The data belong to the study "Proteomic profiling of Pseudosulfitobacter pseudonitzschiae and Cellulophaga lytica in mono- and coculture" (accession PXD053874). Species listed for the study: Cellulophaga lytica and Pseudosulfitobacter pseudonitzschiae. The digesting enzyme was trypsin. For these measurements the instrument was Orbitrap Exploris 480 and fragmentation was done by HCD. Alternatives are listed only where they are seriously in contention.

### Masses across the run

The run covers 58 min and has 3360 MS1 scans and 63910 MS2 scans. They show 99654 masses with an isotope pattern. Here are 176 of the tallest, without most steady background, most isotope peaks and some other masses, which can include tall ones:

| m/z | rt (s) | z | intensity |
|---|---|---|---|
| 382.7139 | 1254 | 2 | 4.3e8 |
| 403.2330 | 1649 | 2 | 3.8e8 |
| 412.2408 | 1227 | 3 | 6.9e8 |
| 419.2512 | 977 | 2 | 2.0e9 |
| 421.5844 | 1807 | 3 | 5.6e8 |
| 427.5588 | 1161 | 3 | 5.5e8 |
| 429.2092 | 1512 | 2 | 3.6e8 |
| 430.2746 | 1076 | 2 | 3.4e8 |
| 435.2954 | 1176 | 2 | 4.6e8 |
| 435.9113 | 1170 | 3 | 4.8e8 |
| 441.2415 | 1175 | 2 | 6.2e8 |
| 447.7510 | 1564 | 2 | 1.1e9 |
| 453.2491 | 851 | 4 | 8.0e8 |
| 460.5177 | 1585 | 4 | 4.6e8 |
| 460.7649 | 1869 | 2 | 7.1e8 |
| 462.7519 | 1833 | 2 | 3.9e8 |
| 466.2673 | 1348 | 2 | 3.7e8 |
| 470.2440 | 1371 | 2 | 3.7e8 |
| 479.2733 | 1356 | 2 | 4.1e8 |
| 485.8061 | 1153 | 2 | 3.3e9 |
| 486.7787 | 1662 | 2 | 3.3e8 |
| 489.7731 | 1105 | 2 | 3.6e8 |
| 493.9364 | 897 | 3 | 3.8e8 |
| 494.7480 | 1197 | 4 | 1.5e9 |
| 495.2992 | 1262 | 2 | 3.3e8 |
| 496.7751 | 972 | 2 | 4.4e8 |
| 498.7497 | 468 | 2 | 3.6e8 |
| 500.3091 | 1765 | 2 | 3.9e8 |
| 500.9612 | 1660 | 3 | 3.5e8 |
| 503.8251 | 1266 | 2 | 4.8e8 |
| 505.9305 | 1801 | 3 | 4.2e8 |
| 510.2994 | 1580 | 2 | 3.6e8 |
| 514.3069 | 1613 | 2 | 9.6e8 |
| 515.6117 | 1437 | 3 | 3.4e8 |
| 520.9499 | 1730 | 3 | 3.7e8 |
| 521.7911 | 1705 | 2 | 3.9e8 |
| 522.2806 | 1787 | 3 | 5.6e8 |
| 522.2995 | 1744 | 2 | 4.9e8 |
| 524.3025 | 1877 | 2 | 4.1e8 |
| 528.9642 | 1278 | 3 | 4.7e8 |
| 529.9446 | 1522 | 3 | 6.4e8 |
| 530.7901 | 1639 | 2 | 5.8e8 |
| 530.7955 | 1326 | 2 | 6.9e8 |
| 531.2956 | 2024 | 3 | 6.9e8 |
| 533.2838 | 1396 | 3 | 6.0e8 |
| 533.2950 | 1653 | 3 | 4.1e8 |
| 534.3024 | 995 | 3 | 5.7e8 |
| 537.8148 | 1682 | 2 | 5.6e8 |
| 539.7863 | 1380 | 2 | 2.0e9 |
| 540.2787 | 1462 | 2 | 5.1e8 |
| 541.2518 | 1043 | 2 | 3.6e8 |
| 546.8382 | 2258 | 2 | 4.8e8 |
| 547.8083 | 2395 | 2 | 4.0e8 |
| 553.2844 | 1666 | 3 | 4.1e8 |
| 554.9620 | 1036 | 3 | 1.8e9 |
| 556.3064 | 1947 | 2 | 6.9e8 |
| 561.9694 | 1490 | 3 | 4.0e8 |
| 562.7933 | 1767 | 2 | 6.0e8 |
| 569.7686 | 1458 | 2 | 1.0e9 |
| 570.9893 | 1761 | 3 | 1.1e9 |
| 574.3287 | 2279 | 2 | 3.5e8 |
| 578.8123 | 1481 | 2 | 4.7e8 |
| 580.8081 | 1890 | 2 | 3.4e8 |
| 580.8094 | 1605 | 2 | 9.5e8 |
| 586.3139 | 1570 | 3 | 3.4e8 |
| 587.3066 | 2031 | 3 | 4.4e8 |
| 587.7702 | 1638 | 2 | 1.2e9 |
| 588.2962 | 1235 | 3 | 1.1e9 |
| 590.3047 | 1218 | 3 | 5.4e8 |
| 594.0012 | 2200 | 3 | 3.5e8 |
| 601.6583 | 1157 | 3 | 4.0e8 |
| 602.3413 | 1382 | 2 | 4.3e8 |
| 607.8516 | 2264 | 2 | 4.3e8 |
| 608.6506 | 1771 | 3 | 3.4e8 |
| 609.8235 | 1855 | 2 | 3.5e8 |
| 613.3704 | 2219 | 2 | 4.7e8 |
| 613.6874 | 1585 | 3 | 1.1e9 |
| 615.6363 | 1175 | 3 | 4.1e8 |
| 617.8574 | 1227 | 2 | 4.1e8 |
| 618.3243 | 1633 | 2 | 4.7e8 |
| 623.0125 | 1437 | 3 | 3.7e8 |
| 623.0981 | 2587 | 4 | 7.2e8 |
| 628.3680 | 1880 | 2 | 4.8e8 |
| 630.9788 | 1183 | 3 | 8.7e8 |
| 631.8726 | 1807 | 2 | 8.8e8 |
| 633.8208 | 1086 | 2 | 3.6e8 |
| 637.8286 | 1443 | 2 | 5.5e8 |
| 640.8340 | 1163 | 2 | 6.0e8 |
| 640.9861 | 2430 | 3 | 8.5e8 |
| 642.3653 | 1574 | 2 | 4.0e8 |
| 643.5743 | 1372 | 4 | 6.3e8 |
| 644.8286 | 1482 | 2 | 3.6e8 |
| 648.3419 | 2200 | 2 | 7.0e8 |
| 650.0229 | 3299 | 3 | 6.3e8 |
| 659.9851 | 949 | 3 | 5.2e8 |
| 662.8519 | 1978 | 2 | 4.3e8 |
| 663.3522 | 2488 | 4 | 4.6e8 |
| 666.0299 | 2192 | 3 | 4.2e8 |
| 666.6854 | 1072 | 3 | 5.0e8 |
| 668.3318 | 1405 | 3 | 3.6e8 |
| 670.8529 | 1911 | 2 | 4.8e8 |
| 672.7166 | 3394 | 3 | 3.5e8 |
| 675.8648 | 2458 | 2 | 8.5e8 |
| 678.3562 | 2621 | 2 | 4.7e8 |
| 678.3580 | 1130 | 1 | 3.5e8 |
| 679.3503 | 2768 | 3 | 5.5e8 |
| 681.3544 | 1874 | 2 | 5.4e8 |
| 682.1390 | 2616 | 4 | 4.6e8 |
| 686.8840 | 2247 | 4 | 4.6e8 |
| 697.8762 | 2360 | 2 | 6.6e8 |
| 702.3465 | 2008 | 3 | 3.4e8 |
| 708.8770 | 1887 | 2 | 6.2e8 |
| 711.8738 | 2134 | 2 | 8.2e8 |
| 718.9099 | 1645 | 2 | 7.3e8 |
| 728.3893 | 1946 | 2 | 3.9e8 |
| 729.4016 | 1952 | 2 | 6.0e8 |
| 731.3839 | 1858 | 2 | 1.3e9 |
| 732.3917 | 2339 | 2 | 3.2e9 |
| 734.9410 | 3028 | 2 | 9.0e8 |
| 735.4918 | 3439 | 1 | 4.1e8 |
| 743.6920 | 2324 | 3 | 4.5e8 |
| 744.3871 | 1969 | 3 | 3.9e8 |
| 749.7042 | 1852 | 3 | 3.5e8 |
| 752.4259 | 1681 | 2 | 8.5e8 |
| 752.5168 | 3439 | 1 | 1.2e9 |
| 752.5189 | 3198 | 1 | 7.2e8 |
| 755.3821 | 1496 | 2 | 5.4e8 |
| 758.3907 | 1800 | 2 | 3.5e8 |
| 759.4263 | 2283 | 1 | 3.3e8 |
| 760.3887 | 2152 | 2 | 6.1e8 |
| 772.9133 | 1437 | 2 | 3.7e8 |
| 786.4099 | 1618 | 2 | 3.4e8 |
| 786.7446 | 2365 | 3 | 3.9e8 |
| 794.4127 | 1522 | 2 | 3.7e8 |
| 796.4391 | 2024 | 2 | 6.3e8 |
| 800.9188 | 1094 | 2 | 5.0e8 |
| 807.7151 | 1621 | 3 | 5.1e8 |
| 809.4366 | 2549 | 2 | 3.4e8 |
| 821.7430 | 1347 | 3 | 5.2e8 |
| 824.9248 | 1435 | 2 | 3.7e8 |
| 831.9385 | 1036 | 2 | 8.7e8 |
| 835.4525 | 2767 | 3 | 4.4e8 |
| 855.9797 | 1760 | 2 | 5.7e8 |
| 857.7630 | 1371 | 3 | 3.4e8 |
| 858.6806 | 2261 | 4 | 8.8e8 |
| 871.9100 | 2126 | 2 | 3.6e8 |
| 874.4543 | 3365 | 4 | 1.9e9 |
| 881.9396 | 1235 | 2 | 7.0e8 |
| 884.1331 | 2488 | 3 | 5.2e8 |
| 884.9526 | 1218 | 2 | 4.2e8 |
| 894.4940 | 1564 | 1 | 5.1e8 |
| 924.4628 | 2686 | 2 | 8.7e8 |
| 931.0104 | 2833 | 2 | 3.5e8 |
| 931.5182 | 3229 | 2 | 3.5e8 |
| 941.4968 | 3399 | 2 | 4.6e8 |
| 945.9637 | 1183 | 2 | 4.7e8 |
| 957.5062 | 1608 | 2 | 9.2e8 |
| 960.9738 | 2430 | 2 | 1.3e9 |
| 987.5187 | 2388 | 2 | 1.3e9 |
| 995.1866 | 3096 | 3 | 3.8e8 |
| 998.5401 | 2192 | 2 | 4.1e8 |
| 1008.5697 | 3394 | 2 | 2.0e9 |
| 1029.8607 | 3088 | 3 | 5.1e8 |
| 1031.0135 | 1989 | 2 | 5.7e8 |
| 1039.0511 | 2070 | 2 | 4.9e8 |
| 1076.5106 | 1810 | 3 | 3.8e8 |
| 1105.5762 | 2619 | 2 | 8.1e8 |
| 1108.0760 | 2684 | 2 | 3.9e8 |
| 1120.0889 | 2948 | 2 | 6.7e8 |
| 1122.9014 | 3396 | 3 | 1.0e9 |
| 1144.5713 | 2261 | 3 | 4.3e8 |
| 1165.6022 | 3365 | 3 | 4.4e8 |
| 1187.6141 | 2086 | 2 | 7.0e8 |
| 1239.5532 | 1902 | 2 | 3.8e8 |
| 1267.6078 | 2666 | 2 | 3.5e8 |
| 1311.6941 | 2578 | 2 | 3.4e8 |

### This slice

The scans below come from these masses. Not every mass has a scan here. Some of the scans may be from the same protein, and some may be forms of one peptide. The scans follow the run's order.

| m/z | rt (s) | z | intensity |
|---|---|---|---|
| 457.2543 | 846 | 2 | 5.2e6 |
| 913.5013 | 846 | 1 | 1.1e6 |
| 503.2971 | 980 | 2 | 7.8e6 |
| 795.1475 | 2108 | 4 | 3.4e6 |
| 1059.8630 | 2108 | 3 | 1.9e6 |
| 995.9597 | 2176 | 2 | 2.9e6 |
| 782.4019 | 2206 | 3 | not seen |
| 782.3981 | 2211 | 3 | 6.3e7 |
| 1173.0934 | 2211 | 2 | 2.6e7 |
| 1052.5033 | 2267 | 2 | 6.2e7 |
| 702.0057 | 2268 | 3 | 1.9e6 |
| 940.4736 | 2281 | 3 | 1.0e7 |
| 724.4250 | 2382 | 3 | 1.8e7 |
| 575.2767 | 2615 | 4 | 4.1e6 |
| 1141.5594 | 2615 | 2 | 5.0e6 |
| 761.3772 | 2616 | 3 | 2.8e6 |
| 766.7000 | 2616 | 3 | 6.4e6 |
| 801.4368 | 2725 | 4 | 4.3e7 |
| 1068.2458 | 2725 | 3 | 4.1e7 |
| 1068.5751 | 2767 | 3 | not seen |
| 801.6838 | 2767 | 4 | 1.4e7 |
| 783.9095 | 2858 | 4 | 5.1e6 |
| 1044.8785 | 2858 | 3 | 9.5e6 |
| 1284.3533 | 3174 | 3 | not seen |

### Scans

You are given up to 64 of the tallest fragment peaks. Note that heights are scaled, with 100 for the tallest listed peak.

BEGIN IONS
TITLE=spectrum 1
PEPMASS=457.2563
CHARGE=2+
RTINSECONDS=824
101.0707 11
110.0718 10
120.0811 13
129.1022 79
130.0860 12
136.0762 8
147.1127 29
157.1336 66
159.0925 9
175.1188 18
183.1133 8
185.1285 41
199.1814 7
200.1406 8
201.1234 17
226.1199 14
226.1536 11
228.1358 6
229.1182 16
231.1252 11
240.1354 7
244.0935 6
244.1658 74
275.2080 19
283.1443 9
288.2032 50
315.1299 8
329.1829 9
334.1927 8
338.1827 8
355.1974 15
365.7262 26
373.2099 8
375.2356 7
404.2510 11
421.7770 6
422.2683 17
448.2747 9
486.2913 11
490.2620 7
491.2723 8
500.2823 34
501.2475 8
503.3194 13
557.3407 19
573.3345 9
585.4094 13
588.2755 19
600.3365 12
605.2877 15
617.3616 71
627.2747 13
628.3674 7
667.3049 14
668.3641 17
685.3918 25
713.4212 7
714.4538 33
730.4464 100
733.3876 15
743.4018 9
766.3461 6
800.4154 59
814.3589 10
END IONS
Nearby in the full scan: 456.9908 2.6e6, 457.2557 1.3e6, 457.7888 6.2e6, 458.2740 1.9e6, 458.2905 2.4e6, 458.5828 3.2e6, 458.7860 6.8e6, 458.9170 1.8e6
Assignments:
mz,ion
147.1127,y1
244.1658,y2
373.2099,y3
486.2913,y4
743.4018,y7
800.4154,y8
129.1022,y1-H2O
130.0860,y1-NH3
226.1536,y2-H2O
355.1974,y3-H2O
Suggested sequence: LGADALEPK, probability 0.99
Source protein: Energy-dependent translational throttle protein EttA (ettA, A0A221JW31, Pseudosulfitobacter pseudonitzschiae)
Looks chimeric with: KHPQVNTTWKDDVTR (4+), giving y1 175.1188, y3 375.2356, y4 490.2620, b4 491.2723, y5 605.2877, y6 733.3876

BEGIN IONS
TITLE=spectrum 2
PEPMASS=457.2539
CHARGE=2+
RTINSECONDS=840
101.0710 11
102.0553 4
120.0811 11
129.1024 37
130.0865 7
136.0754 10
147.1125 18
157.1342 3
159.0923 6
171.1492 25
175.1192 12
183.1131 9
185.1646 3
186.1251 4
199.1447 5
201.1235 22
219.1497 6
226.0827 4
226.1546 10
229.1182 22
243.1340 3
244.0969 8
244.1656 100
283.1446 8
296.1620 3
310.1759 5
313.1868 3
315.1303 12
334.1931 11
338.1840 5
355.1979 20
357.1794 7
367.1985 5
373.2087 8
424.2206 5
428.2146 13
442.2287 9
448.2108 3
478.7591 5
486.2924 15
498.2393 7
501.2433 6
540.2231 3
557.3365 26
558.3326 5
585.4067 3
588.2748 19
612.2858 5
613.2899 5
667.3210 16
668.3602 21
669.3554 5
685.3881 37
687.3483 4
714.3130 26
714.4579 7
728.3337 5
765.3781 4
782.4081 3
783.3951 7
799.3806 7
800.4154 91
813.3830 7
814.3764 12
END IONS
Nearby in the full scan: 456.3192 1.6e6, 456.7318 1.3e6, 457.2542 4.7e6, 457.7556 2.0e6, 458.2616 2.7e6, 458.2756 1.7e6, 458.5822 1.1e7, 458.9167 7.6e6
Same precursor as scan 1 and at about the same time. Shared peaks include that scan's y1, y2, y3, y4 and y8.
Assignments:
mz,ion
147.1125,y1
244.1656,y2
373.2087,y3
486.2924,y4
800.4154,y8
357.1794,b4
428.2146,b5
129.1024,y1-H2O
130.0865,y1-NH3
226.1546,y2-H2O
355.1979,y3-H2O
782.4081,y8-H2O
783.3951,y8-NH3
315.1303,internal-GADA
102.0553,immonium E
Suggested sequence: LGADALEPK, probability 0.99
Source protein: Energy-dependent translational throttle protein EttA (ettA, A0A221JW31, Pseudosulfitobacter pseudonitzschiae)

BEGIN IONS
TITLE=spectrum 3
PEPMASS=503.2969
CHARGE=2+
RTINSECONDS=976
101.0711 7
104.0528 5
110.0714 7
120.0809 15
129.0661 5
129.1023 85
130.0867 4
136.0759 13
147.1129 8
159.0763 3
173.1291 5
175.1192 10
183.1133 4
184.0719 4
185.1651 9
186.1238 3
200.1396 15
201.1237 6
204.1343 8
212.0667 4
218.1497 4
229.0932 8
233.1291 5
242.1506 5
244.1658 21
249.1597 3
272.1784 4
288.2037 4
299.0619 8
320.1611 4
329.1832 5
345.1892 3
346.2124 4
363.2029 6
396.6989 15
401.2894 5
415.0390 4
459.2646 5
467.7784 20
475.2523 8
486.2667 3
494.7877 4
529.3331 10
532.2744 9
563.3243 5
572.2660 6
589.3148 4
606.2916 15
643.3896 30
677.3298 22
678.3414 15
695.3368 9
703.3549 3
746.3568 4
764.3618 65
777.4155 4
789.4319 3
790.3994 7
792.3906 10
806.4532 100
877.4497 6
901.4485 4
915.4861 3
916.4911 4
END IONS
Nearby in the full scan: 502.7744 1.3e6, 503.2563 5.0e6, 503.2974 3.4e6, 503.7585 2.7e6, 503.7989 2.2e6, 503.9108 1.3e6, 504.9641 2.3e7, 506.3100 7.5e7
Assignments:
mz,ion
175.1192,y1
288.2037,y2
401.2894,y3
643.3896,y5
806.4532,y6
467.7784,y7 2+
200.1396,b2
363.2029,b3
789.4319,y6-NH3
459.2646,y7-NH3 2+
183.1133,b2-NH3
345.1892,b3-H2O
494.7877,parent-NH3 2+
101.0711,immonium Q
136.0759,immonium Y
Suggested sequence: AKYNQLLR, probability 0.99
Source protein: Enolase (eno, F0RF21)

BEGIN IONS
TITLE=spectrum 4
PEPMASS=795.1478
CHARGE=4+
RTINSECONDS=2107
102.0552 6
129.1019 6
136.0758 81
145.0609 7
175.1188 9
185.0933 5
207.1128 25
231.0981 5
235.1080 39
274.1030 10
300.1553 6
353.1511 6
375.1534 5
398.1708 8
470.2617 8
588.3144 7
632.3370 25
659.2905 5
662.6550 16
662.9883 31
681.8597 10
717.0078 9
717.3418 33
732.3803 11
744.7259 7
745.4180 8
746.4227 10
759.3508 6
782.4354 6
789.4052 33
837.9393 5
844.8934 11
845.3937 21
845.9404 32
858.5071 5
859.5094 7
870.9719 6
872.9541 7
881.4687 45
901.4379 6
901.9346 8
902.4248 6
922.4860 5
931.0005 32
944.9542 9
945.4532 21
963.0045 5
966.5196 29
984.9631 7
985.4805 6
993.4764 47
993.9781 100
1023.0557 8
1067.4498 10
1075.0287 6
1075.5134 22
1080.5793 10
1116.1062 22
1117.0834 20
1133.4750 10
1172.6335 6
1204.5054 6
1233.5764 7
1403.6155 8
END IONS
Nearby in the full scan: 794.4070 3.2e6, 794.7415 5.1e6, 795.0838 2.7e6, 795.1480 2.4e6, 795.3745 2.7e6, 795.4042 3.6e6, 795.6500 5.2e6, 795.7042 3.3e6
Assignments:
mz,ion
175.1188,y1
681.8597,y13 2+
732.3803,y14 2+
789.4052,y15 2+
845.9404,y16 2+
881.4687,y17 2+
931.0005,y18 2+
966.5196,y19 2+
1023.0557,y20 2+
1080.5793,y21 2+
1116.1062,y22 2+
1172.6335,y23 2+
145.0609,b2
274.1030,b3
375.1534,b4
1133.4750,b11
872.9541,y17-NH3 2+
922.4860,y18-NH3 2+
300.1553,internal-IAD
102.0552,immonium E
Suggested sequence: SGETEDNTIADLAVALNTGQIKTGSASRSDR, probability 0.99
Source protein: Enolase (eno, F0RF21)
Looks chimeric with: YAYPSLTAIAQHGEQMGEMASK (3+), giving b2 235.1080, b3 398.1708, y10 1067.4498, y11 1204.5054, y13 1403.6155

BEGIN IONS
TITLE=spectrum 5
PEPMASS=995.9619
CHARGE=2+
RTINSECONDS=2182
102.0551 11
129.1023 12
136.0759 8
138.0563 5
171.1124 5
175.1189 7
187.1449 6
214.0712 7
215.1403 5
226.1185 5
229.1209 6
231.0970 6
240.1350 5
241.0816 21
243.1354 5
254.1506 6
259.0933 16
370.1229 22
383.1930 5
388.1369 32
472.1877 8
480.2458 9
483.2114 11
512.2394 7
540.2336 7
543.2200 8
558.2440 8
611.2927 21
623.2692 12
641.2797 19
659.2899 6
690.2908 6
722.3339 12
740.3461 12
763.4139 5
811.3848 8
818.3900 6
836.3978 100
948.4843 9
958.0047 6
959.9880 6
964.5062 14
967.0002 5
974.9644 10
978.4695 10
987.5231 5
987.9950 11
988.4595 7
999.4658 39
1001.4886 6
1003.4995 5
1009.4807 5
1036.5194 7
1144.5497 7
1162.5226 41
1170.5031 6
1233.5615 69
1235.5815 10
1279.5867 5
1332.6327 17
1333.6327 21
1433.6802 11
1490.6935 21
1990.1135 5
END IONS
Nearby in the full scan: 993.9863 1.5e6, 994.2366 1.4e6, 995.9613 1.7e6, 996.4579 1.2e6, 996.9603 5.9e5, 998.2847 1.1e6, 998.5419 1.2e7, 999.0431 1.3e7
Assignments:
mz,ion
480.2458,y4
611.2927,y5
836.3978,y7
999.4658,y8
1162.5226,y9
1233.5615,y10
1332.6327,y11
1433.6802,y12
1490.6935,y13
259.0933,b2
388.1369,b3
558.2440,b5
659.2899,b6
129.1023,y1-H2O
818.3900,y7-H2O
241.0816,b2-H2O
370.1229,b3-H2O
483.2114,b4-H2O
540.2336,b5-H2O
641.2797,b6-H2O
740.3461,b7-H2O
811.3848,b8-H2O
102.0551,a1
231.0970,a2
171.1124,internal-LG
215.1403,internal-EL-CO
226.1185,internal-PQ
243.1354,internal-EL
472.1877,internal-PQMD
690.2908,internal-PQMDAF
136.0759,immonium Y
1333.6327,y11 isotope
Suggested sequence: EEELGTVAYYPQMDAFK, probability 0.99
Source protein: Enolase (eno, F0RF21)

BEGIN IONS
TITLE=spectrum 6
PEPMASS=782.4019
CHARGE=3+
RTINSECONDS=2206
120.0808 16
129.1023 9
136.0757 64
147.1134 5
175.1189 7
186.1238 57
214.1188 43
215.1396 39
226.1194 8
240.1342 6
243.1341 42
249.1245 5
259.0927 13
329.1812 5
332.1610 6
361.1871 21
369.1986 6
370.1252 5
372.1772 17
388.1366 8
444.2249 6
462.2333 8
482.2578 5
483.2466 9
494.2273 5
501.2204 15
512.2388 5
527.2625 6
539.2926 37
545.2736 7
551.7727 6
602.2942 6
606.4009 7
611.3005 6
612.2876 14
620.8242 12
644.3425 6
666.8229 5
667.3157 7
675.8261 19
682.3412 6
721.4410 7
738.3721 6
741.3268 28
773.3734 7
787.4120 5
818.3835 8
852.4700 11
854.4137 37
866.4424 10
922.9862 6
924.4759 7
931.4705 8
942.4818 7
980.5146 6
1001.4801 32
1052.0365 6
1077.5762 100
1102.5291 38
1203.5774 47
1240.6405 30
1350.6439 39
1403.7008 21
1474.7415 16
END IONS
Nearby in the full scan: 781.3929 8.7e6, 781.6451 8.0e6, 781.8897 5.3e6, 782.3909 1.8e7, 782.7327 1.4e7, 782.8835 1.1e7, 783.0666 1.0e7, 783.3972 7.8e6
Assignments:
mz,ion
147.1134,y1
606.4009,y5
852.4700,y7
980.5146,y8
1077.5762,y9
539.2926,y9 2+
1240.6405,y10
620.8242,y10 2+
1403.7008,y11
1474.7415,y12
787.4120,y13 2+
866.4424,y15 2+
922.9862,y16 2+
1052.0365,y18 2+
243.1341,b2
372.1772,b3
501.2204,b4
942.4818,b9
129.1023,y1-H2O
482.2578,y8-NH3 2+
924.4759,b9-H2O
215.1396,a2
226.1194,internal-PQ
259.0927,internal-EE
329.1812,internal-GTVA
370.1252,internal-EEE-H2O
388.1366,internal-EEE
462.2333,internal-DAFK
120.0808,immonium F
136.0757,immonium Y
Suggested sequence: IEEELGTVAYYPQMDAFKIK, probability 0.99
Source protein: Enolase (eno, F0RF21)

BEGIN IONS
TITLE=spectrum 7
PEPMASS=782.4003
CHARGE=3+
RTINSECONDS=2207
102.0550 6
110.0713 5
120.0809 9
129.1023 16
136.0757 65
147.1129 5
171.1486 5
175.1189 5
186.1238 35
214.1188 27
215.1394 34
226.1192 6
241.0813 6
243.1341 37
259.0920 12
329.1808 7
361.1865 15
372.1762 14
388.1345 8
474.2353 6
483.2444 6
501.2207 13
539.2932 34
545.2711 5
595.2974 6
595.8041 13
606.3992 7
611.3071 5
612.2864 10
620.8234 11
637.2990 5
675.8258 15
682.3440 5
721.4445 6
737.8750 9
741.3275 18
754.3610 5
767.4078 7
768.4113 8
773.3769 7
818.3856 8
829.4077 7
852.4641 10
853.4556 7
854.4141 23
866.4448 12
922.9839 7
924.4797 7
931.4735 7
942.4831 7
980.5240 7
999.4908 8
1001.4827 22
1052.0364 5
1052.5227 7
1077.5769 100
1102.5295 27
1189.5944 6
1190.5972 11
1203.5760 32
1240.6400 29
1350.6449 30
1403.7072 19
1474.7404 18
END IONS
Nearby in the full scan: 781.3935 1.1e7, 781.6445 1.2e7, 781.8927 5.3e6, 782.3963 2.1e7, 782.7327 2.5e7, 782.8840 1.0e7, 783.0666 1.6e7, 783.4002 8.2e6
Same precursor as scan 6 and at about the same time. Recurring here: scan 6's y9 2+, y10, y10 2+, y11, y12, y15 2+, y16 2+ and y18 2+.
Assignments:
mz,ion
147.1129,y1
606.3992,y5
852.4641,y7
980.5240,y8
1077.5769,y9
539.2932,y9 2+
1240.6400,y10
620.8234,y10 2+
1403.7072,y11
1474.7404,y12
737.8750,y12 2+
866.4448,y15 2+
922.9839,y16 2+
1052.0364,y18 2+
243.1341,b2
372.1762,b3
501.2207,b4
942.4831,b9
129.1023,y1-H2O
754.3610,b7-H2O
215.1394,a2
226.1192,internal-PQ
241.0813,internal-EE-H2O
259.0920,internal-EE
329.1808,internal-GTVA
388.1345,internal-EEE
102.0550,immonium E
120.0809,immonium F
136.0757,immonium Y
Suggested sequence: IEEELGTVAYYPQMDAFKIK, probability 0.99
Source protein: Enolase (eno, F0RF21)

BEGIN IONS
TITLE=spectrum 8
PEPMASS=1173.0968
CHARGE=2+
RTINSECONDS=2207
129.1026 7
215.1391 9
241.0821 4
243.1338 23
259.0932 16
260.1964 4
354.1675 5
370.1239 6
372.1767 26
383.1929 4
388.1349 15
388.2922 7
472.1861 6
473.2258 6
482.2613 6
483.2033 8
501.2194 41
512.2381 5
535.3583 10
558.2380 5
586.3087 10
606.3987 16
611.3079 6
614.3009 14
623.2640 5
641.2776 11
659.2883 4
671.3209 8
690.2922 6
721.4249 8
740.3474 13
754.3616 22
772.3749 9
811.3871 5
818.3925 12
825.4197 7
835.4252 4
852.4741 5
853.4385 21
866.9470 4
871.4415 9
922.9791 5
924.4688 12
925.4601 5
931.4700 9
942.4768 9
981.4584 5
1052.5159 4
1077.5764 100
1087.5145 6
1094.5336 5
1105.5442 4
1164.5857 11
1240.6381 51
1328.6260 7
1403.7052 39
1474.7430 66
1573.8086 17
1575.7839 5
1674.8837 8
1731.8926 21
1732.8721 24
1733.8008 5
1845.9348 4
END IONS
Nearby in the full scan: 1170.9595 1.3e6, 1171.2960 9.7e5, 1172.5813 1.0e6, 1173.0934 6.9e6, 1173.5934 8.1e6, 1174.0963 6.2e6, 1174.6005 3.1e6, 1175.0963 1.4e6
Same neutral mass as scan 7, in a different charge state and at about the same time. Recurring here: scan 7's b9, y5, y7, y9, y10, y11, y12 and y16 2+.
Assignments:
mz,ion
260.1964,y2
388.2922,y3
535.3583,y4
606.3987,y5
721.4249,y6
852.4741,y7
1077.5764,y9
1240.6381,y10
1403.7052,y11
1474.7430,y12
1573.8086,y13
1731.8926,y15
922.9791,y16 2+
243.1338,b2
372.1767,b3
501.2194,b4
614.3009,b5
671.3209,b6
772.3749,b7
871.4415,b8
942.4768,b9
1105.5442,b10
129.1026,y1-H2O
354.1675,b3-H2O
483.2033,b4-H2O
754.3616,b7-H2O
853.4385,b8-H2O
924.4688,b9-H2O
215.1391,a2
473.2258,a4
586.3087,a5
1164.5857,parent-NH3 2+
241.0821,internal-EE-H2O
259.0932,internal-EE
370.1239,internal-EEE-H2O
388.1349,internal-EEE
472.1861,internal-PQMD
690.2922,internal-PQMDAF
Suggested sequence: IEEELGTVAYYPQMDAFKIK, probability 0.99
Source protein: Enolase (eno, F0RF21)

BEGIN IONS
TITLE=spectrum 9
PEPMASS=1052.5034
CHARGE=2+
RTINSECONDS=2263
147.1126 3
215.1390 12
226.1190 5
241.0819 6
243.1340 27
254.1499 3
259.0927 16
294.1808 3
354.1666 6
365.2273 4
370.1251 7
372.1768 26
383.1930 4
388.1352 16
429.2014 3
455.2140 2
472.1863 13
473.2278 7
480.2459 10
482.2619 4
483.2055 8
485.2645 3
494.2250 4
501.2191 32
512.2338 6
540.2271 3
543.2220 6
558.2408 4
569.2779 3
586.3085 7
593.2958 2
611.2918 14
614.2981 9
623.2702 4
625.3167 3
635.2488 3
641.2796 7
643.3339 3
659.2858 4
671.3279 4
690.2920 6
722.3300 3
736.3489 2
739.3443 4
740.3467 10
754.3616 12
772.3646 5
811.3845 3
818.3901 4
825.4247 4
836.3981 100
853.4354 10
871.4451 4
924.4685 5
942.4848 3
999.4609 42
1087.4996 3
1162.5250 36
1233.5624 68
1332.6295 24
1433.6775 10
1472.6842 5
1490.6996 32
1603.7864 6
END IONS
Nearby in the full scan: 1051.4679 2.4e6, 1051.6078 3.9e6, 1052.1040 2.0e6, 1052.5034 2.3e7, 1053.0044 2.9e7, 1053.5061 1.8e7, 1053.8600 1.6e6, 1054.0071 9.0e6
Against scan 5, the neutral mass is about 113.08 Da heavier. Recurring here: scan 5's y5, y7, y8, y9, y10, y11, y12 and y13. Moved by the same mass: that scan's b2 to 372.1768 (b3 here), b3 to 501.2191 (b4 here), b5 to 671.3279 (b6 here).
Assignments:
mz,ion
147.1126,y1
294.1808,y2
480.2459,y4
611.2918,y5
739.3443,y6
836.3981,y7
999.4609,y8
1162.5250,y9
1233.5624,y10
1332.6295,y11
1433.6775,y12
1490.6996,y13
1603.7864,y14
243.1340,b2
372.1768,b3
501.2191,b4
614.2981,b5
671.3279,b6
871.4451,b8
942.4848,b9
818.3901,y7-H2O
1472.6842,y13-H2O
354.1666,b3-H2O
483.2055,b4-H2O
754.3616,b7-H2O
853.4354,b8-H2O
924.4685,b9-H2O
215.1390,a2
473.2278,a4
586.3085,a5
643.3339,a6
226.1190,internal-PQ
241.0819,internal-EE-H2O
259.0927,internal-EE
370.1251,internal-EEE-H2O
388.1352,internal-EEE
429.2014,internal-EELG
472.1863,internal-PQMD
543.2220,internal-PQMDA
690.2920,internal-PQMDAF
Suggested sequence: IEEELGTVAYYPQMDAFK, probability 0.99
Source protein: Enolase (eno, F0RF21)

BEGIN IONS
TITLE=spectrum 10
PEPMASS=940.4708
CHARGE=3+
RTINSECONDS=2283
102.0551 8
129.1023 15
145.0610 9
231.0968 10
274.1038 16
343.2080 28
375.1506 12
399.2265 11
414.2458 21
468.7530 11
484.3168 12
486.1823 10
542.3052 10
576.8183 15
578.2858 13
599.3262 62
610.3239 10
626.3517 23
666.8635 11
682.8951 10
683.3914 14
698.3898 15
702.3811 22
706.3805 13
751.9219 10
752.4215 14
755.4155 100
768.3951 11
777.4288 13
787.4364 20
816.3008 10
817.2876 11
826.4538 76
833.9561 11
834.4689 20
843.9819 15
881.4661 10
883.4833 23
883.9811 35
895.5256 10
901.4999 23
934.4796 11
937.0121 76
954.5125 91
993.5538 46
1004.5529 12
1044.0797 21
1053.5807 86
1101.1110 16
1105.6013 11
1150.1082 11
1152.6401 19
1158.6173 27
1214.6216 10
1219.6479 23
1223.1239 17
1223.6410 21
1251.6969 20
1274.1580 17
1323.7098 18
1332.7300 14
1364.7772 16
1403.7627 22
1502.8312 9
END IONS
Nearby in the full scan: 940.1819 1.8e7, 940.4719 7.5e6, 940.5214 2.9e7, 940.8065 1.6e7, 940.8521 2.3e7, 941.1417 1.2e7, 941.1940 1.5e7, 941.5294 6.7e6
Against scan 4, this peptide measures about 358.17 Da lighter. Shared peaks include scan 4's b2, b3 and b4. Moved by the same mass, divided by the ion's charge: that scan's y15 2+ to 610.3239 (y12 2+ here), y16 2+ to 666.8635 (y13 2+ here), y17 2+ to 702.3811 (y14 2+ here), y18 2+ to 751.9219 (y15 2+ here), y19 2+ to 787.4364 (y16 2+ here).
Assignments:
mz,ion
578.2858,y6
706.3805,y7
1004.5529,y10
1105.6013,y11
1219.6479,y12
610.3239,y12 2+
1332.7300,y13
666.8635,y13 2+
1403.7627,y14
702.3811,y14 2+
1502.8312,y15
751.9219,y15 2+
787.4364,y16 2+
843.9819,y17 2+
901.4999,y18 2+
937.0121,y19 2+
993.5538,y20 2+
1044.0797,y21 2+
1101.1110,y22 2+
1158.6173,y23 2+
1223.1239,y24 2+
145.0610,b2
274.1038,b3
375.1506,b4
1150.1082,y23-NH3 2+
1214.6216,y24-NH3 2+
486.1823,b5-H2O
816.3008,b8-H2O
817.2876,b8-NH3
934.4796,parent-H2O 3+
399.2265,internal-DLAV
102.0551,immonium E
752.4215,y15 2+ isotope
Suggested sequence: SGETEDNTIADLAVALNTGQIKTGSASR, probability 0.99
Source protein: Enolase (eno, F0RF21)
Looks chimeric with: IKLEPSQVQEVLMGNVVQAGVGQAPAR (3+), giving y3 343.2080, y4 414.2458, b4 484.3168, y5 542.3052, y6 599.3262, y8 755.4155, y9 826.4538, b8 895.5256, y10 954.5125, y11 1053.5807, b11 1251.6969, y14 1323.7098, b12 1364.7772

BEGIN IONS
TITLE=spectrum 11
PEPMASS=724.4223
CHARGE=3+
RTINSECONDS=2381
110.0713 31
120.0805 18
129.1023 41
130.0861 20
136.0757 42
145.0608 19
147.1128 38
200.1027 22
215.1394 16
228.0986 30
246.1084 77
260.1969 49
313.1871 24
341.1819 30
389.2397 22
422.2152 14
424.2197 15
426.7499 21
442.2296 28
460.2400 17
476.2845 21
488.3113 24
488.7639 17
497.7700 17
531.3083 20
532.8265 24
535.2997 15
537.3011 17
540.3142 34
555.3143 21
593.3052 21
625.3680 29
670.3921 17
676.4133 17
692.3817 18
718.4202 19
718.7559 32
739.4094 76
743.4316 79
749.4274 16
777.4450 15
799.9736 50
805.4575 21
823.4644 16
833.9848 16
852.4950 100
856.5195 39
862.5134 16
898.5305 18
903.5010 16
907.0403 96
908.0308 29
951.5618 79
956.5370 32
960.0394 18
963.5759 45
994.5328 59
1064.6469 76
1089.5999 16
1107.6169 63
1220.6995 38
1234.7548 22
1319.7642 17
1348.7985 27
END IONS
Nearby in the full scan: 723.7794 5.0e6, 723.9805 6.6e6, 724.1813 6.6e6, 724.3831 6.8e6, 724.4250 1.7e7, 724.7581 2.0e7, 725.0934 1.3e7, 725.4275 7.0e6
Assignments: no assignments
Suggested sequence: unidentified

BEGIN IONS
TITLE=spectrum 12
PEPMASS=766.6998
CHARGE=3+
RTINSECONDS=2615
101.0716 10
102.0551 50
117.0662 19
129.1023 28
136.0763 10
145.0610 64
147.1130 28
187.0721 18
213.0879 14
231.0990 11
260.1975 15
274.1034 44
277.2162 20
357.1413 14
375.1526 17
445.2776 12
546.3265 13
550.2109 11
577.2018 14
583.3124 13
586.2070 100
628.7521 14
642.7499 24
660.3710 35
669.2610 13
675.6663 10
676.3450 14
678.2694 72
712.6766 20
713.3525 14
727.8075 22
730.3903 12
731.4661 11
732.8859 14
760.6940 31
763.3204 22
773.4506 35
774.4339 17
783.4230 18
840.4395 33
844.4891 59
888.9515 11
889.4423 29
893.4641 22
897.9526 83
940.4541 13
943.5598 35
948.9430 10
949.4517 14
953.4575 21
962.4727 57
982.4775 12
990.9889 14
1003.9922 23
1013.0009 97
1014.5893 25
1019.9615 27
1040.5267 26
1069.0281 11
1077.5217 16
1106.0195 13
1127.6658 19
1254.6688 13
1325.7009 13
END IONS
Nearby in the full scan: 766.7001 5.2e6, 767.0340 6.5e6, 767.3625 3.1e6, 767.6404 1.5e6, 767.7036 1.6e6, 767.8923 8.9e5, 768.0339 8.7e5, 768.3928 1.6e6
Compared with scan 10, the neutral mass is about 521.31 Da lighter. Recurring here: scan 10's b2, b3 and b4. Shifted by that mass, divided by the ion's charge: scan 10's y19 2+ to 676.3450 (y13 2+ here), y20 2+ to 732.8859 (y14 2+ here), y21 2+ to 783.4230 (y15 2+ here), y22 2+ to 840.4395 (y16 2+ here), y23 2+ to 897.9526 (y17 2+ here).
Assignments:
mz,ion
147.1130,y1
260.1975,y2
445.2776,y4
546.3265,y5
660.3710,y6
773.4506,y7
844.4891,y8
943.5598,y9
1014.5893,y10
1127.6658,y11
676.3450,y13 2+
732.8859,y14 2+
783.4230,y15 2+
840.4395,y16 2+
897.9526,y17 2+
962.4727,y18 2+
1013.0009,y19 2+
675.6663,y19 3+
1077.5217,y20 2+
1106.0195,y21 2+
145.0610,b2
274.1034,b3
375.1526,b4
129.1023,y1-H2O
888.9515,y17-H2O 2+
889.4423,y17-NH3 2+
953.4575,y18-H2O 2+
1003.9922,y19-H2O 2+
357.1413,b4-H2O
117.0662,a2
760.6940,parent-H2O 3+
187.0721,internal-GE
213.0879,internal-ET-H2O
231.0990,internal-ET
101.0716,immonium Q
102.0551,immonium E
Suggested sequence: SGETEDNTIADLAVALNTGQIK with a calcium ion in place of two protons (+37.947 Da) (unlocalised), probability 0.90
Source protein: Enolase (eno, F0RF21)

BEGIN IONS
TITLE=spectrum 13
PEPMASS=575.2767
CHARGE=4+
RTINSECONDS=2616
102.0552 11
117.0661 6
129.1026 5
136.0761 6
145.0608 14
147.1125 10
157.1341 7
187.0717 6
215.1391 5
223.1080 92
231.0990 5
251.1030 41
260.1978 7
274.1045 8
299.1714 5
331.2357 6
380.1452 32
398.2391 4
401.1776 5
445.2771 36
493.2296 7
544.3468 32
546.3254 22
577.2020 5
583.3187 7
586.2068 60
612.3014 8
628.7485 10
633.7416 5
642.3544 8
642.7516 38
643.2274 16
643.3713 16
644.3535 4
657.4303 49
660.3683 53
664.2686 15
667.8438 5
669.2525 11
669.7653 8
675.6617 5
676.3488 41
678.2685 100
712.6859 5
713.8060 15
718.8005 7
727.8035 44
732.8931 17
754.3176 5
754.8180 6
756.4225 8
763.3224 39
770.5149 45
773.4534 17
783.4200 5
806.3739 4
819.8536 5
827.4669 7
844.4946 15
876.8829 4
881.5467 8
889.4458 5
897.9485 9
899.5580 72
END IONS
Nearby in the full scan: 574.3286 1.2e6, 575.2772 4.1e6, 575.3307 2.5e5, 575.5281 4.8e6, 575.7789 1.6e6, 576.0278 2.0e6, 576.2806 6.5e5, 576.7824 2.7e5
The same neutral mass as scan 12, at another charge and at about the same time. Recurring here: scan 12's y5, y6, y7, y8, y13 2+, y14 2+, y15 2+ and y17 2+.
Assignments:
mz,ion
147.1125,y1
260.1978,y2
445.2771,y4
546.3254,y5
660.3683,y6
773.4534,y7
844.4946,y8
676.3488,y13 2+
732.8931,y14 2+
783.4200,y15 2+
897.9485,y17 2+
145.0608,b2
274.1045,b3
129.1026,y1-H2O
642.3544,y6-H2O
756.4225,y7-NH3
827.4669,y8-NH3
667.8438,y13-NH3 2+
889.4458,y17-NH3 2+
117.0661,a2
299.1714,internal-ALN
398.2391,internal-VALN
401.1776,internal-NTGQ
102.0552,immonium E
Suggested sequence: SGETEDNTIADLAVALNTGQIK with a calcium ion in place of two protons (+37.947 Da); the site is not settled, probability 0.90
Source protein: Enolase (eno, F0RF21)

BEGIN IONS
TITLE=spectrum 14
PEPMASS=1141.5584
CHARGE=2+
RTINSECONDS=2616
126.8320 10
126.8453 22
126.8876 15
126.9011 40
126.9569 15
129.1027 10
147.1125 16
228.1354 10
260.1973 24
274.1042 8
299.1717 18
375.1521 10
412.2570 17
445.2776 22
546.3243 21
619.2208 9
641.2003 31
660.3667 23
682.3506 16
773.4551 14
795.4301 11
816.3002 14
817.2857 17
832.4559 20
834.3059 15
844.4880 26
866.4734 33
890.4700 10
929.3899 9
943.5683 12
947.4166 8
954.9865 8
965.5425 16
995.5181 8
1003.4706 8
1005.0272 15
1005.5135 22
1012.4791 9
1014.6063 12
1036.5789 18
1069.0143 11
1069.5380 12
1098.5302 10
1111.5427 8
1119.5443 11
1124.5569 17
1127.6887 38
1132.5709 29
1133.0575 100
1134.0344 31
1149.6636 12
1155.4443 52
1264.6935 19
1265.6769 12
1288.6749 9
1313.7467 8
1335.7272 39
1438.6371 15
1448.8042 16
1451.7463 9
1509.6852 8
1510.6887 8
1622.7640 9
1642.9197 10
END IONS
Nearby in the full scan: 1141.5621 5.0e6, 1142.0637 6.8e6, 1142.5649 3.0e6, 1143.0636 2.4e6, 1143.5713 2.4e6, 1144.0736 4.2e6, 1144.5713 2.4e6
Relative to scan 12, this peptide measures about 15.98 Da lighter. The peaks in common include scan 12's y4, y5, y6, y7, y8, y9, y10 and y11. Moved by the same mass, divided by the ion's charge: scan 12's y16 2+ to 832.4559, y19 2+ to 1005.0272, y20 2+ to 1069.5380.
Assignments:
mz,ion
147.1125,y1
260.1973,y2
445.2776,y4
546.3243,y5
660.3667,y6
773.4551,y7
844.4880,y8
943.5683,y9
1014.6063,y10
1127.6887,y11
1264.6935,y12
1335.7272,y13
1448.8042,y14
832.4559,y16 2+
1005.0272,y19 2+
1069.5380,y20 2+
274.1042,b3
375.1521,b4
619.2208,b6
834.3059,b8
1155.4443,b11
1438.6371,b14
1509.6852,b15
1622.7640,b16
129.1027,y1-H2O
816.3002,b8-H2O
817.2857,b8-NH3
929.3899,b9-H2O
1132.5709,parent-H2O 2+
1133.0575,parent-NH3 2+
228.1354,internal-LN
299.1717,internal-ALN
1510.6887,b15 isotope
Suggested sequence: SGETEDNTIADLAVALNTGQIK with a sodium ion in place of a proton (+21.982 Da) (unlocalised), probability 0.90
Source protein: Enolase (eno, F0RF21)

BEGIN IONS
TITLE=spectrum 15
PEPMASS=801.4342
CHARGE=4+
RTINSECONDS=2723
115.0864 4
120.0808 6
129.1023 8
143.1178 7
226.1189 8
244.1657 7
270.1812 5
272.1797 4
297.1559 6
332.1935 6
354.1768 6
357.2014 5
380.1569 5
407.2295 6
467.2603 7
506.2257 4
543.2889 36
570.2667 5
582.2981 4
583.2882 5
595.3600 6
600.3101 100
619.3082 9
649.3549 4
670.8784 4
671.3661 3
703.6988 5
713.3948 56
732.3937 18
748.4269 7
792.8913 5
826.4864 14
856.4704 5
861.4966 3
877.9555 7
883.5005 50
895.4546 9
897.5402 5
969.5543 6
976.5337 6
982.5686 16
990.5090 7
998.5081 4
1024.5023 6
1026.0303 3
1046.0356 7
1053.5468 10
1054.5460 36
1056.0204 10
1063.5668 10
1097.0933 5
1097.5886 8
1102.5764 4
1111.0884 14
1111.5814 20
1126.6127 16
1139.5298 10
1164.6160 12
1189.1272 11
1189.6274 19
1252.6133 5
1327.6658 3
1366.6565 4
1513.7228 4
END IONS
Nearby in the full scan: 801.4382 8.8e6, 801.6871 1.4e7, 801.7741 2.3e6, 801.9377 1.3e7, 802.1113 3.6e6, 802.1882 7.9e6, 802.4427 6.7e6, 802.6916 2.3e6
Assignments:
mz,ion
332.1935,y4
543.2889,y6
600.3101,y7
713.3948,y8
357.2014,y8 2+
129.1023,y1-H2O
583.2882,y7-NH3
582.2981,b10-H2O 2+
270.1812,internal-GIV
120.0808,immonium F
Suggested sequence: KHM[Oxidation]GNKQLIDGLDFSLPPGGIVGVIGPNGAGK, probability 0.50; or KHM[Oxidation]GNKQLIDGLDFSLPPGGVIGVIGPNGAGK, probability 0.10
Source protein: Energy-dependent translational throttle protein EttA (ettA, A0A221JW31, Pseudosulfitobacter pseudonitzschiae), if the peptide is right
Looks chimeric with: AASLIKEIAGGDITSDIVELYPK (3+), giving y2 244.1657, y3 407.2295, y5 649.3549, y6 748.4269, b9 897.5402, y8 976.5337, y9 1063.5668, b12 1126.6127, y10 1164.6160

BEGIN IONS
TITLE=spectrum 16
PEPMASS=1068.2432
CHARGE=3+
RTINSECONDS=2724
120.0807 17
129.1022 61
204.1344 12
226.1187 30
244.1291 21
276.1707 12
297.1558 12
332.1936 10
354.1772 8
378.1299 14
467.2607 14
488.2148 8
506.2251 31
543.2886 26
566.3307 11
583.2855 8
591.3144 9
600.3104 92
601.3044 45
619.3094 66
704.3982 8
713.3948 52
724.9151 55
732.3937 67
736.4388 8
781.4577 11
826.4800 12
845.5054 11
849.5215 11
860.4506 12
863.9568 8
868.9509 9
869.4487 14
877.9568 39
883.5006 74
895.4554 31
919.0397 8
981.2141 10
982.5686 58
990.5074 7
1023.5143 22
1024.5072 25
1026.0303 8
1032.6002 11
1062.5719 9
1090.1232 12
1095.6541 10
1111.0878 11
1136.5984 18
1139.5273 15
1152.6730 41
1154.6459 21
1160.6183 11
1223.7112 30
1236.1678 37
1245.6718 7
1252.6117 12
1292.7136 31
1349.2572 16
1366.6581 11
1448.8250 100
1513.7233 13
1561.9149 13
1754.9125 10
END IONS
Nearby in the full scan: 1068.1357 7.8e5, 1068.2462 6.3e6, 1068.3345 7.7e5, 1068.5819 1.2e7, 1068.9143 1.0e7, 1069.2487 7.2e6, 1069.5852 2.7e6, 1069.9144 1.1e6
Assignments:
mz,ion
204.1344,y2
332.1936,y4
543.2886,y6
600.3104,y7
713.3948,y8
591.3144,b10 2+
1245.6718,b24 2+
129.1022,y1-H2O
583.2855,y7-NH3
1062.5719,parent-NH3 3+
120.0807,immonium F
Suggested sequence: KHM[Oxidation]GNKQLIDGLDFSLPPGGIVGVIGPNGAGK, probability 0.55
Source protein: Energy-dependent translational throttle protein EttA (ettA, A0A221JW31, Pseudosulfitobacter pseudonitzschiae), if the peptide is right

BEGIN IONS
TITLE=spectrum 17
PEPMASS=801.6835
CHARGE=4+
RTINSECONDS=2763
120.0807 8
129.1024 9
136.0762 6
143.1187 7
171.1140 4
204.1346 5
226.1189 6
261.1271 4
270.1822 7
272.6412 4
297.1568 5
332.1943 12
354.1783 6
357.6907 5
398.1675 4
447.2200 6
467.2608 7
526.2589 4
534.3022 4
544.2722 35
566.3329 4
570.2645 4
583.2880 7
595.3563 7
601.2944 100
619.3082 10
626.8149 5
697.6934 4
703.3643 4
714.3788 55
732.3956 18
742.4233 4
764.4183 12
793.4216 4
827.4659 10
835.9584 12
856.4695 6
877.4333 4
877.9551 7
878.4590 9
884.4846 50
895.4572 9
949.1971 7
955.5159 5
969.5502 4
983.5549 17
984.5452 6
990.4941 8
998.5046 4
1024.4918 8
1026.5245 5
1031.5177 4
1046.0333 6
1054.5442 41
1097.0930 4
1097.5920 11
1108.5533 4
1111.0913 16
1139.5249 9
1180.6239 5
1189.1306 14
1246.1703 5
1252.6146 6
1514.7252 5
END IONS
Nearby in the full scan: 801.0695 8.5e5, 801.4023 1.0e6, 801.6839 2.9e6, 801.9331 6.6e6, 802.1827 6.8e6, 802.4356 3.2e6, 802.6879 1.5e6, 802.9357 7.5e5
Assignments:
mz,ion
204.1346,y2
332.1943,y4
447.2200,y5
544.2722,y6
272.6412,y6 2+
601.2944,y7
714.3788,y8
357.6907,y8 2+
969.5502,y11
129.1024,y1-H2O
270.1822,internal-GIV
398.1675,internal-PN[Deamidated]GAG
120.0807,immonium F
Suggested sequence: KHM[Oxidation]GNKQLIDGLDFSLPPGGIVGVIGPN[Deamidated]GAGK, probability 0.75; or KH[Oxidation]MGNKQLIDGLDFSLPPGGIVGVIGPN[Deamidated]GAGK, probability 0.05
Source protein: Energy-dependent translational throttle protein EttA (ettA, A0A221JW31, Pseudosulfitobacter pseudonitzschiae), if the peptide is right

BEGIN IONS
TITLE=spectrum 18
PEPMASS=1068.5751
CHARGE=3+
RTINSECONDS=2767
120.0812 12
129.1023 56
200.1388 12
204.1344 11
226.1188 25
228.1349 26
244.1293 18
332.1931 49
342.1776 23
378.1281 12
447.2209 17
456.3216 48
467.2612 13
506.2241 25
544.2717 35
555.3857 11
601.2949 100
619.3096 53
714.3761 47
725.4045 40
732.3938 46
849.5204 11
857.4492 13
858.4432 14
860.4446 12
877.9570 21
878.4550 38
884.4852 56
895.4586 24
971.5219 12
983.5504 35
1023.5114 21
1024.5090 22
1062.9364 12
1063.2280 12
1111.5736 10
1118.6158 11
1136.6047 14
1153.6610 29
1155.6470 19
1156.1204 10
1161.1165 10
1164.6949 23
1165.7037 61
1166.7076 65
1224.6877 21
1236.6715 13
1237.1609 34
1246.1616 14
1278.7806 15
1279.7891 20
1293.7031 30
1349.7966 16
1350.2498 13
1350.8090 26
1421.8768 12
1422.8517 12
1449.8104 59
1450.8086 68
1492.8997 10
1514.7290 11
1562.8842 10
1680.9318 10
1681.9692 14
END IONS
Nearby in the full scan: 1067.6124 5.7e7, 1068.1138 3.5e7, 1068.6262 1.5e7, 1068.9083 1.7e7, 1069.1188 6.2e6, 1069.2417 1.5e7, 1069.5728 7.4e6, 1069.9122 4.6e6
Assignments:
mz,ion
204.1344,y2
332.1931,y4
447.2209,y5
544.2717,y6
601.2949,y7
714.3761,y8
1293.7031,y15
129.1023,y1-H2O
1024.5090,b19-NH3 2+
1236.6715,b24-H2O 2+
1237.1609,b24-NH3 2+
228.1349,internal-GGI
120.0812,immonium F
Suggested sequence: KHM[Oxidation]GNKQLIDGLDFSLPPGGIVGVIGPN[Deamidated]GAGK, probability 0.75; or KH[Oxidation]MGNKQLIDGLDFSLPPGGIVGVIGPN[Deamidated]GAGK, probability 0.10
Source protein: Energy-dependent translational throttle protein EttA (ettA, A0A221JW31, Pseudosulfitobacter pseudonitzschiae)

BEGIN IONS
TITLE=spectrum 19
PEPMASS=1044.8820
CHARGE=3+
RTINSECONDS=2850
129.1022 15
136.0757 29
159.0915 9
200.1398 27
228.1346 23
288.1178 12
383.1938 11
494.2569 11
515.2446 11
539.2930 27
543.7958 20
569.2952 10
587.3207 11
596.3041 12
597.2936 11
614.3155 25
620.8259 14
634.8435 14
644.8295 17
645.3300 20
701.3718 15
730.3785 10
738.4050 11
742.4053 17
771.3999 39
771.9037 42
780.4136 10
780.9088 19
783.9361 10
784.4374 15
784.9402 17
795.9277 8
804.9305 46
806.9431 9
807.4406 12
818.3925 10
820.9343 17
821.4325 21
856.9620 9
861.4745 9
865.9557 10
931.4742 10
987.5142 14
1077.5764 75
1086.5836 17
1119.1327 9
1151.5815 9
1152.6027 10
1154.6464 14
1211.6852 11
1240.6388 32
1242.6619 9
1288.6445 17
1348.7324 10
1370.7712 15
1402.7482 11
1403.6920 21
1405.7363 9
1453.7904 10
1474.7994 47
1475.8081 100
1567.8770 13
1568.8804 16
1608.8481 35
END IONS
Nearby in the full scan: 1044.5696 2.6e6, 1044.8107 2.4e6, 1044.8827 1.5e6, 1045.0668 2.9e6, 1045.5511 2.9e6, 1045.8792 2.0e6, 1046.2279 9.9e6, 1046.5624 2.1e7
Compared with scan 6, the neutral mass is about 787.44 Da heavier. Shared peaks include scan 6's y9, y9 2+, y10, y10 2+ and y11. Moved by the same mass: scan 6's b4 to 1288.6445 (b10 here).
Assignments:
mz,ion
1077.5764,y9
539.2930,y9 2+
1240.6388,y10
620.8259,y10 2+
1403.6920,y11
987.5142,y17 2+
1288.6445,b10
644.8295,b10 2+
701.3718,b11 2+
780.4136,b13 2+
129.1022,y1-H2O
771.3999,b6-NH3
771.9037,b13-NH3 2+
820.9343,b14-H2O 2+
821.4325,b14-NH3 2+
856.9620,b15-NH3 2+
136.0757,immonium Y
645.3300,b10 2+ isotope
Suggested sequence: YNQLLRIEEELGTVAYYPQMDAFKIK, probability 0.90
Source protein: Enolase (eno, F0RF21)

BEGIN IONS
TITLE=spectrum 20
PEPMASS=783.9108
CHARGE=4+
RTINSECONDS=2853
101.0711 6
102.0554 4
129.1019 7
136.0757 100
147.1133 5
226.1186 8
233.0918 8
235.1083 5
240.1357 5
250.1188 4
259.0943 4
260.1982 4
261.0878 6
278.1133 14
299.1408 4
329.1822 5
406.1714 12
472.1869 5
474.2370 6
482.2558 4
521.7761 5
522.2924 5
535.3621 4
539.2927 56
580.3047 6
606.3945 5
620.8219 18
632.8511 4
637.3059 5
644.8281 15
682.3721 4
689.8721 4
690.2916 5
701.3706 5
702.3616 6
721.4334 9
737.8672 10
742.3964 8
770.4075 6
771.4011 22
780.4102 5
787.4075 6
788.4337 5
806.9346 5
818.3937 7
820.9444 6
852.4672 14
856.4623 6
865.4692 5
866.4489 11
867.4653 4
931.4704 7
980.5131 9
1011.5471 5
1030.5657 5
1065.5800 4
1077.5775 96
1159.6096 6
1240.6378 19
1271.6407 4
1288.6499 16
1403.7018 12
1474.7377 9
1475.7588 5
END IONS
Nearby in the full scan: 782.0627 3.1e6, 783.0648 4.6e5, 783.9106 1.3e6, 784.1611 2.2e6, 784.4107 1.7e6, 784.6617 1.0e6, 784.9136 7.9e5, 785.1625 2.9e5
The same neutral mass as scan 19, at another charge and at about the same time. The peaks in common include scan 19's b10 2+, b11 2+, b13 2+, y9, y9 2+, y10, y10 2+ and y11.
Assignments:
mz,ion
147.1133,y1
260.1982,y2
535.3621,y4
606.3945,y5
721.4334,y6
852.4672,y7
980.5131,y8
1077.5775,y9
539.2927,y9 2+
1240.6378,y10
620.8219,y10 2+
1403.7018,y11
702.3616,y11 2+
1474.7377,y12
737.8672,y12 2+
787.4075,y13 2+
866.4489,y15 2+
278.1133,b2
406.1714,b3
788.4337,b6
1030.5657,b8
1159.6096,b9
580.3047,b9 2+
1288.6499,b10
644.8281,b10 2+
701.3706,b11 2+
780.4102,b13 2+
865.4692,b15 2+
129.1019,y1-H2O
482.2558,y8-NH3 2+
261.0878,b2-NH3
771.4011,b6-NH3
1271.6407,b10-NH3
820.9444,b14-H2O 2+
856.4623,b15-H2O 2+
250.1188,a2
226.1186,internal-PQ
235.1083,internal-AY
259.0943,internal-EE
329.1822,internal-GTVA
472.1869,internal-PQMD
690.2916,internal-PQMDAF
101.0711,immonium Q
102.0554,immonium E
136.0757,immonium Y
Suggested sequence: YNQLLRIEEELGTVAYYPQMDAFKIK, probability 0.99
Source protein: Enolase (eno, F0RF21)

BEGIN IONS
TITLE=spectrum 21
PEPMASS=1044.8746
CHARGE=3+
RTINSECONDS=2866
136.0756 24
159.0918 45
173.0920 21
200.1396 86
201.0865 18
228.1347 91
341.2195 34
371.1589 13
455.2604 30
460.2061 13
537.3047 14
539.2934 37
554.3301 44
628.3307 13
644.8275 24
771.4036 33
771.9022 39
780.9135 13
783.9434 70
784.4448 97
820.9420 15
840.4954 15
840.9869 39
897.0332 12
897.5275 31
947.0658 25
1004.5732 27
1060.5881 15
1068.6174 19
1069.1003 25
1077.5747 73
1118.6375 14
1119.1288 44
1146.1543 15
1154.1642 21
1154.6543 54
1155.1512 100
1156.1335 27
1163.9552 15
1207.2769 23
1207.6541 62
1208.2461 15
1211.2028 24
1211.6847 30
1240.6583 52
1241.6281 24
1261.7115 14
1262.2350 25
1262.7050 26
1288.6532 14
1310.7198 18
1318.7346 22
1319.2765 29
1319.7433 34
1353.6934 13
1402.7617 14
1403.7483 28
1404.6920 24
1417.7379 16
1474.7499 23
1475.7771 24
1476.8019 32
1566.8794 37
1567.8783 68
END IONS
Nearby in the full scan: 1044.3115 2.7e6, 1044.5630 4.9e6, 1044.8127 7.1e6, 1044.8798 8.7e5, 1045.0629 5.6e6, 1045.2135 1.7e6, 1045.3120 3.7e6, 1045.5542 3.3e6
Same neutral mass as scan 20, at another charge and at about the same time. Shared peaks include scan 20's b10, b10 2+, y9, y9 2+, y10 and y12.
Assignments:
mz,ion
1077.5747,y9
539.2934,y9 2+
1240.6583,y10
1474.7499,y12
1288.6532,b10
644.8275,b10 2+
771.4036,b6-NH3
771.9022,b13-NH3 2+
820.9420,b14-H2O 2+
136.0756,immonium Y
Suggested sequence: YNQLLRIEEELGTVAYYPQMDAFKIK, probability 0.60
Source protein: Enolase (eno, F0RF21), if the peptide is right
Looks chimeric with: NILNVSAANNNVEWNTIATQDVLLPAGHTINKAELLFR (4+), giving b2 228.1347, b3 341.2195, b4 455.2604, b5 554.3301, y14 1566.8794

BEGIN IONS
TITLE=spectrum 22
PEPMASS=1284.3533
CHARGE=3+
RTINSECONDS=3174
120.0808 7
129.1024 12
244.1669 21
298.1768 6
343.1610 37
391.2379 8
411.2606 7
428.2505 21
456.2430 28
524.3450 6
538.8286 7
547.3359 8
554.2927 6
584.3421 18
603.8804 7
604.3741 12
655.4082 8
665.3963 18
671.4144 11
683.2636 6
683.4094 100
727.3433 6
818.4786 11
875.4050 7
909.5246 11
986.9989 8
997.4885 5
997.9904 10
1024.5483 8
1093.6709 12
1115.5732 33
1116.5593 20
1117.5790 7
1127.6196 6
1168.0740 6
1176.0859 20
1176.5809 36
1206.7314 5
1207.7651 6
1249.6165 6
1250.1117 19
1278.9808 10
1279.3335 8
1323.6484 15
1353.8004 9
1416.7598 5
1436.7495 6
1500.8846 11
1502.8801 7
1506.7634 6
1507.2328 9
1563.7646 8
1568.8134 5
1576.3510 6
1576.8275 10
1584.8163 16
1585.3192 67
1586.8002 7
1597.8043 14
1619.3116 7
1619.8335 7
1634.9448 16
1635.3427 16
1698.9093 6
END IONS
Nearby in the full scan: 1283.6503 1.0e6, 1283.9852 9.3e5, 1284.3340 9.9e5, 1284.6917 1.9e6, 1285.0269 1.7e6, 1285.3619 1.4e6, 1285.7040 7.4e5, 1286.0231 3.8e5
Assignments: no assignments
Suggested sequence: no reliable match

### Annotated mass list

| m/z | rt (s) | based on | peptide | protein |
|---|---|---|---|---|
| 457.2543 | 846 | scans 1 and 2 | LGADALEPK | ettA |
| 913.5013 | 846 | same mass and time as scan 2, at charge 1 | LGADALEPK | ettA |
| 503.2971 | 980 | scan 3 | AKYNQLLR | eno |
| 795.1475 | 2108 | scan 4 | SGETEDNTIADLAVALNTGQIKTGSASRSDR | eno |
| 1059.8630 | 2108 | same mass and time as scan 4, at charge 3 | SGETEDNTIADLAVALNTGQIKTGSASRSDR | eno |
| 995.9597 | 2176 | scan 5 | EEELGTVAYYPQMDAFK | eno |
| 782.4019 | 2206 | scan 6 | IEEELGTVAYYPQMDAFKIK | eno |
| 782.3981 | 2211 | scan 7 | IEEELGTVAYYPQMDAFKIK | eno |
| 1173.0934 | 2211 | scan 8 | IEEELGTVAYYPQMDAFKIK | eno |
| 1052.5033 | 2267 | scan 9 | IEEELGTVAYYPQMDAFK | eno |
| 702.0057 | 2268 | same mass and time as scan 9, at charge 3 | IEEELGTVAYYPQMDAFK | eno |
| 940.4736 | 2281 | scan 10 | SGETEDNTIADLAVALNTGQIKTGSASR | eno |
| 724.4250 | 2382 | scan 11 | no label | - |
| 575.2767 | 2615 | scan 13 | SGETEDNTIADLAVALNTGQIK plus a calcium ion in place of two protons (+37.947 Da), site not determined | eno |
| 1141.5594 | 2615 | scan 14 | SGETEDNTIADLAVALNTGQIK, carrying a sodium ion in place of a proton (+21.982 Da) at an undetermined site | eno |
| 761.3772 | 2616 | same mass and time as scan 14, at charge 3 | SGETEDNTIADLAVALNTGQIK and a sodium ion in place of a proton (+21.982 Da), position not fixed by the fragments | eno |
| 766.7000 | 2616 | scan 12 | SGETEDNTIADLAVALNTGQIK + a calcium ion in place of two protons (+37.947 Da) (site open) | eno |
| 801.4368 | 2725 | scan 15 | KHM[Oxidation]GNKQLIDGLDFSLPPGGIVGVIGPNGAGK (only a guess) | ettA, if the peptide is right |
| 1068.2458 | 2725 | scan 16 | KHM[Oxidation]GNKQLIDGLDFSLPPGGIVGVIGPNGAGK (uncertain) | ettA, if the peptide is right |
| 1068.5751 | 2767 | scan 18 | KHM[Oxidation]GNKQLIDGLDFSLPPGGIVGVIGPN[Deamidated]GAGK (site uncertain) | ettA |
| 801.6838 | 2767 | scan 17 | KHM[Oxidation]GNKQLIDGLDFSLPPGGIVGVIGPN[Deamidated]GAGK (uncertain) | ettA, if the peptide is right |
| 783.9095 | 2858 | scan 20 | YNQLLRIEEELGTVAYYPQMDAFKIK | eno |
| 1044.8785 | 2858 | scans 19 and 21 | YNQLLRIEEELGTVAYYPQMDAFKIK | eno |
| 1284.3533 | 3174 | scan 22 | no label | - |

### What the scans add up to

- Scans 1, 2 and 18: 2 peptides of Energy-dependent translational throttle protein EttA (ettA, A0A221JW31, Pseudosulfitobacter pseudonitzschiae). These scans cover residues 327-358 and 534-542 of its 551 residues. Scans 15, 16 and 17 may belong here too.
- Scans 3, 4, 5, 6, 7, 8, 9, 10, 12, 13, 14, 19 and 20: 8 peptides of Enolase (eno, F0RF21). These scans cover residues 371-401 and 403-430 of its 430 residues. Scan 21 may belong here too.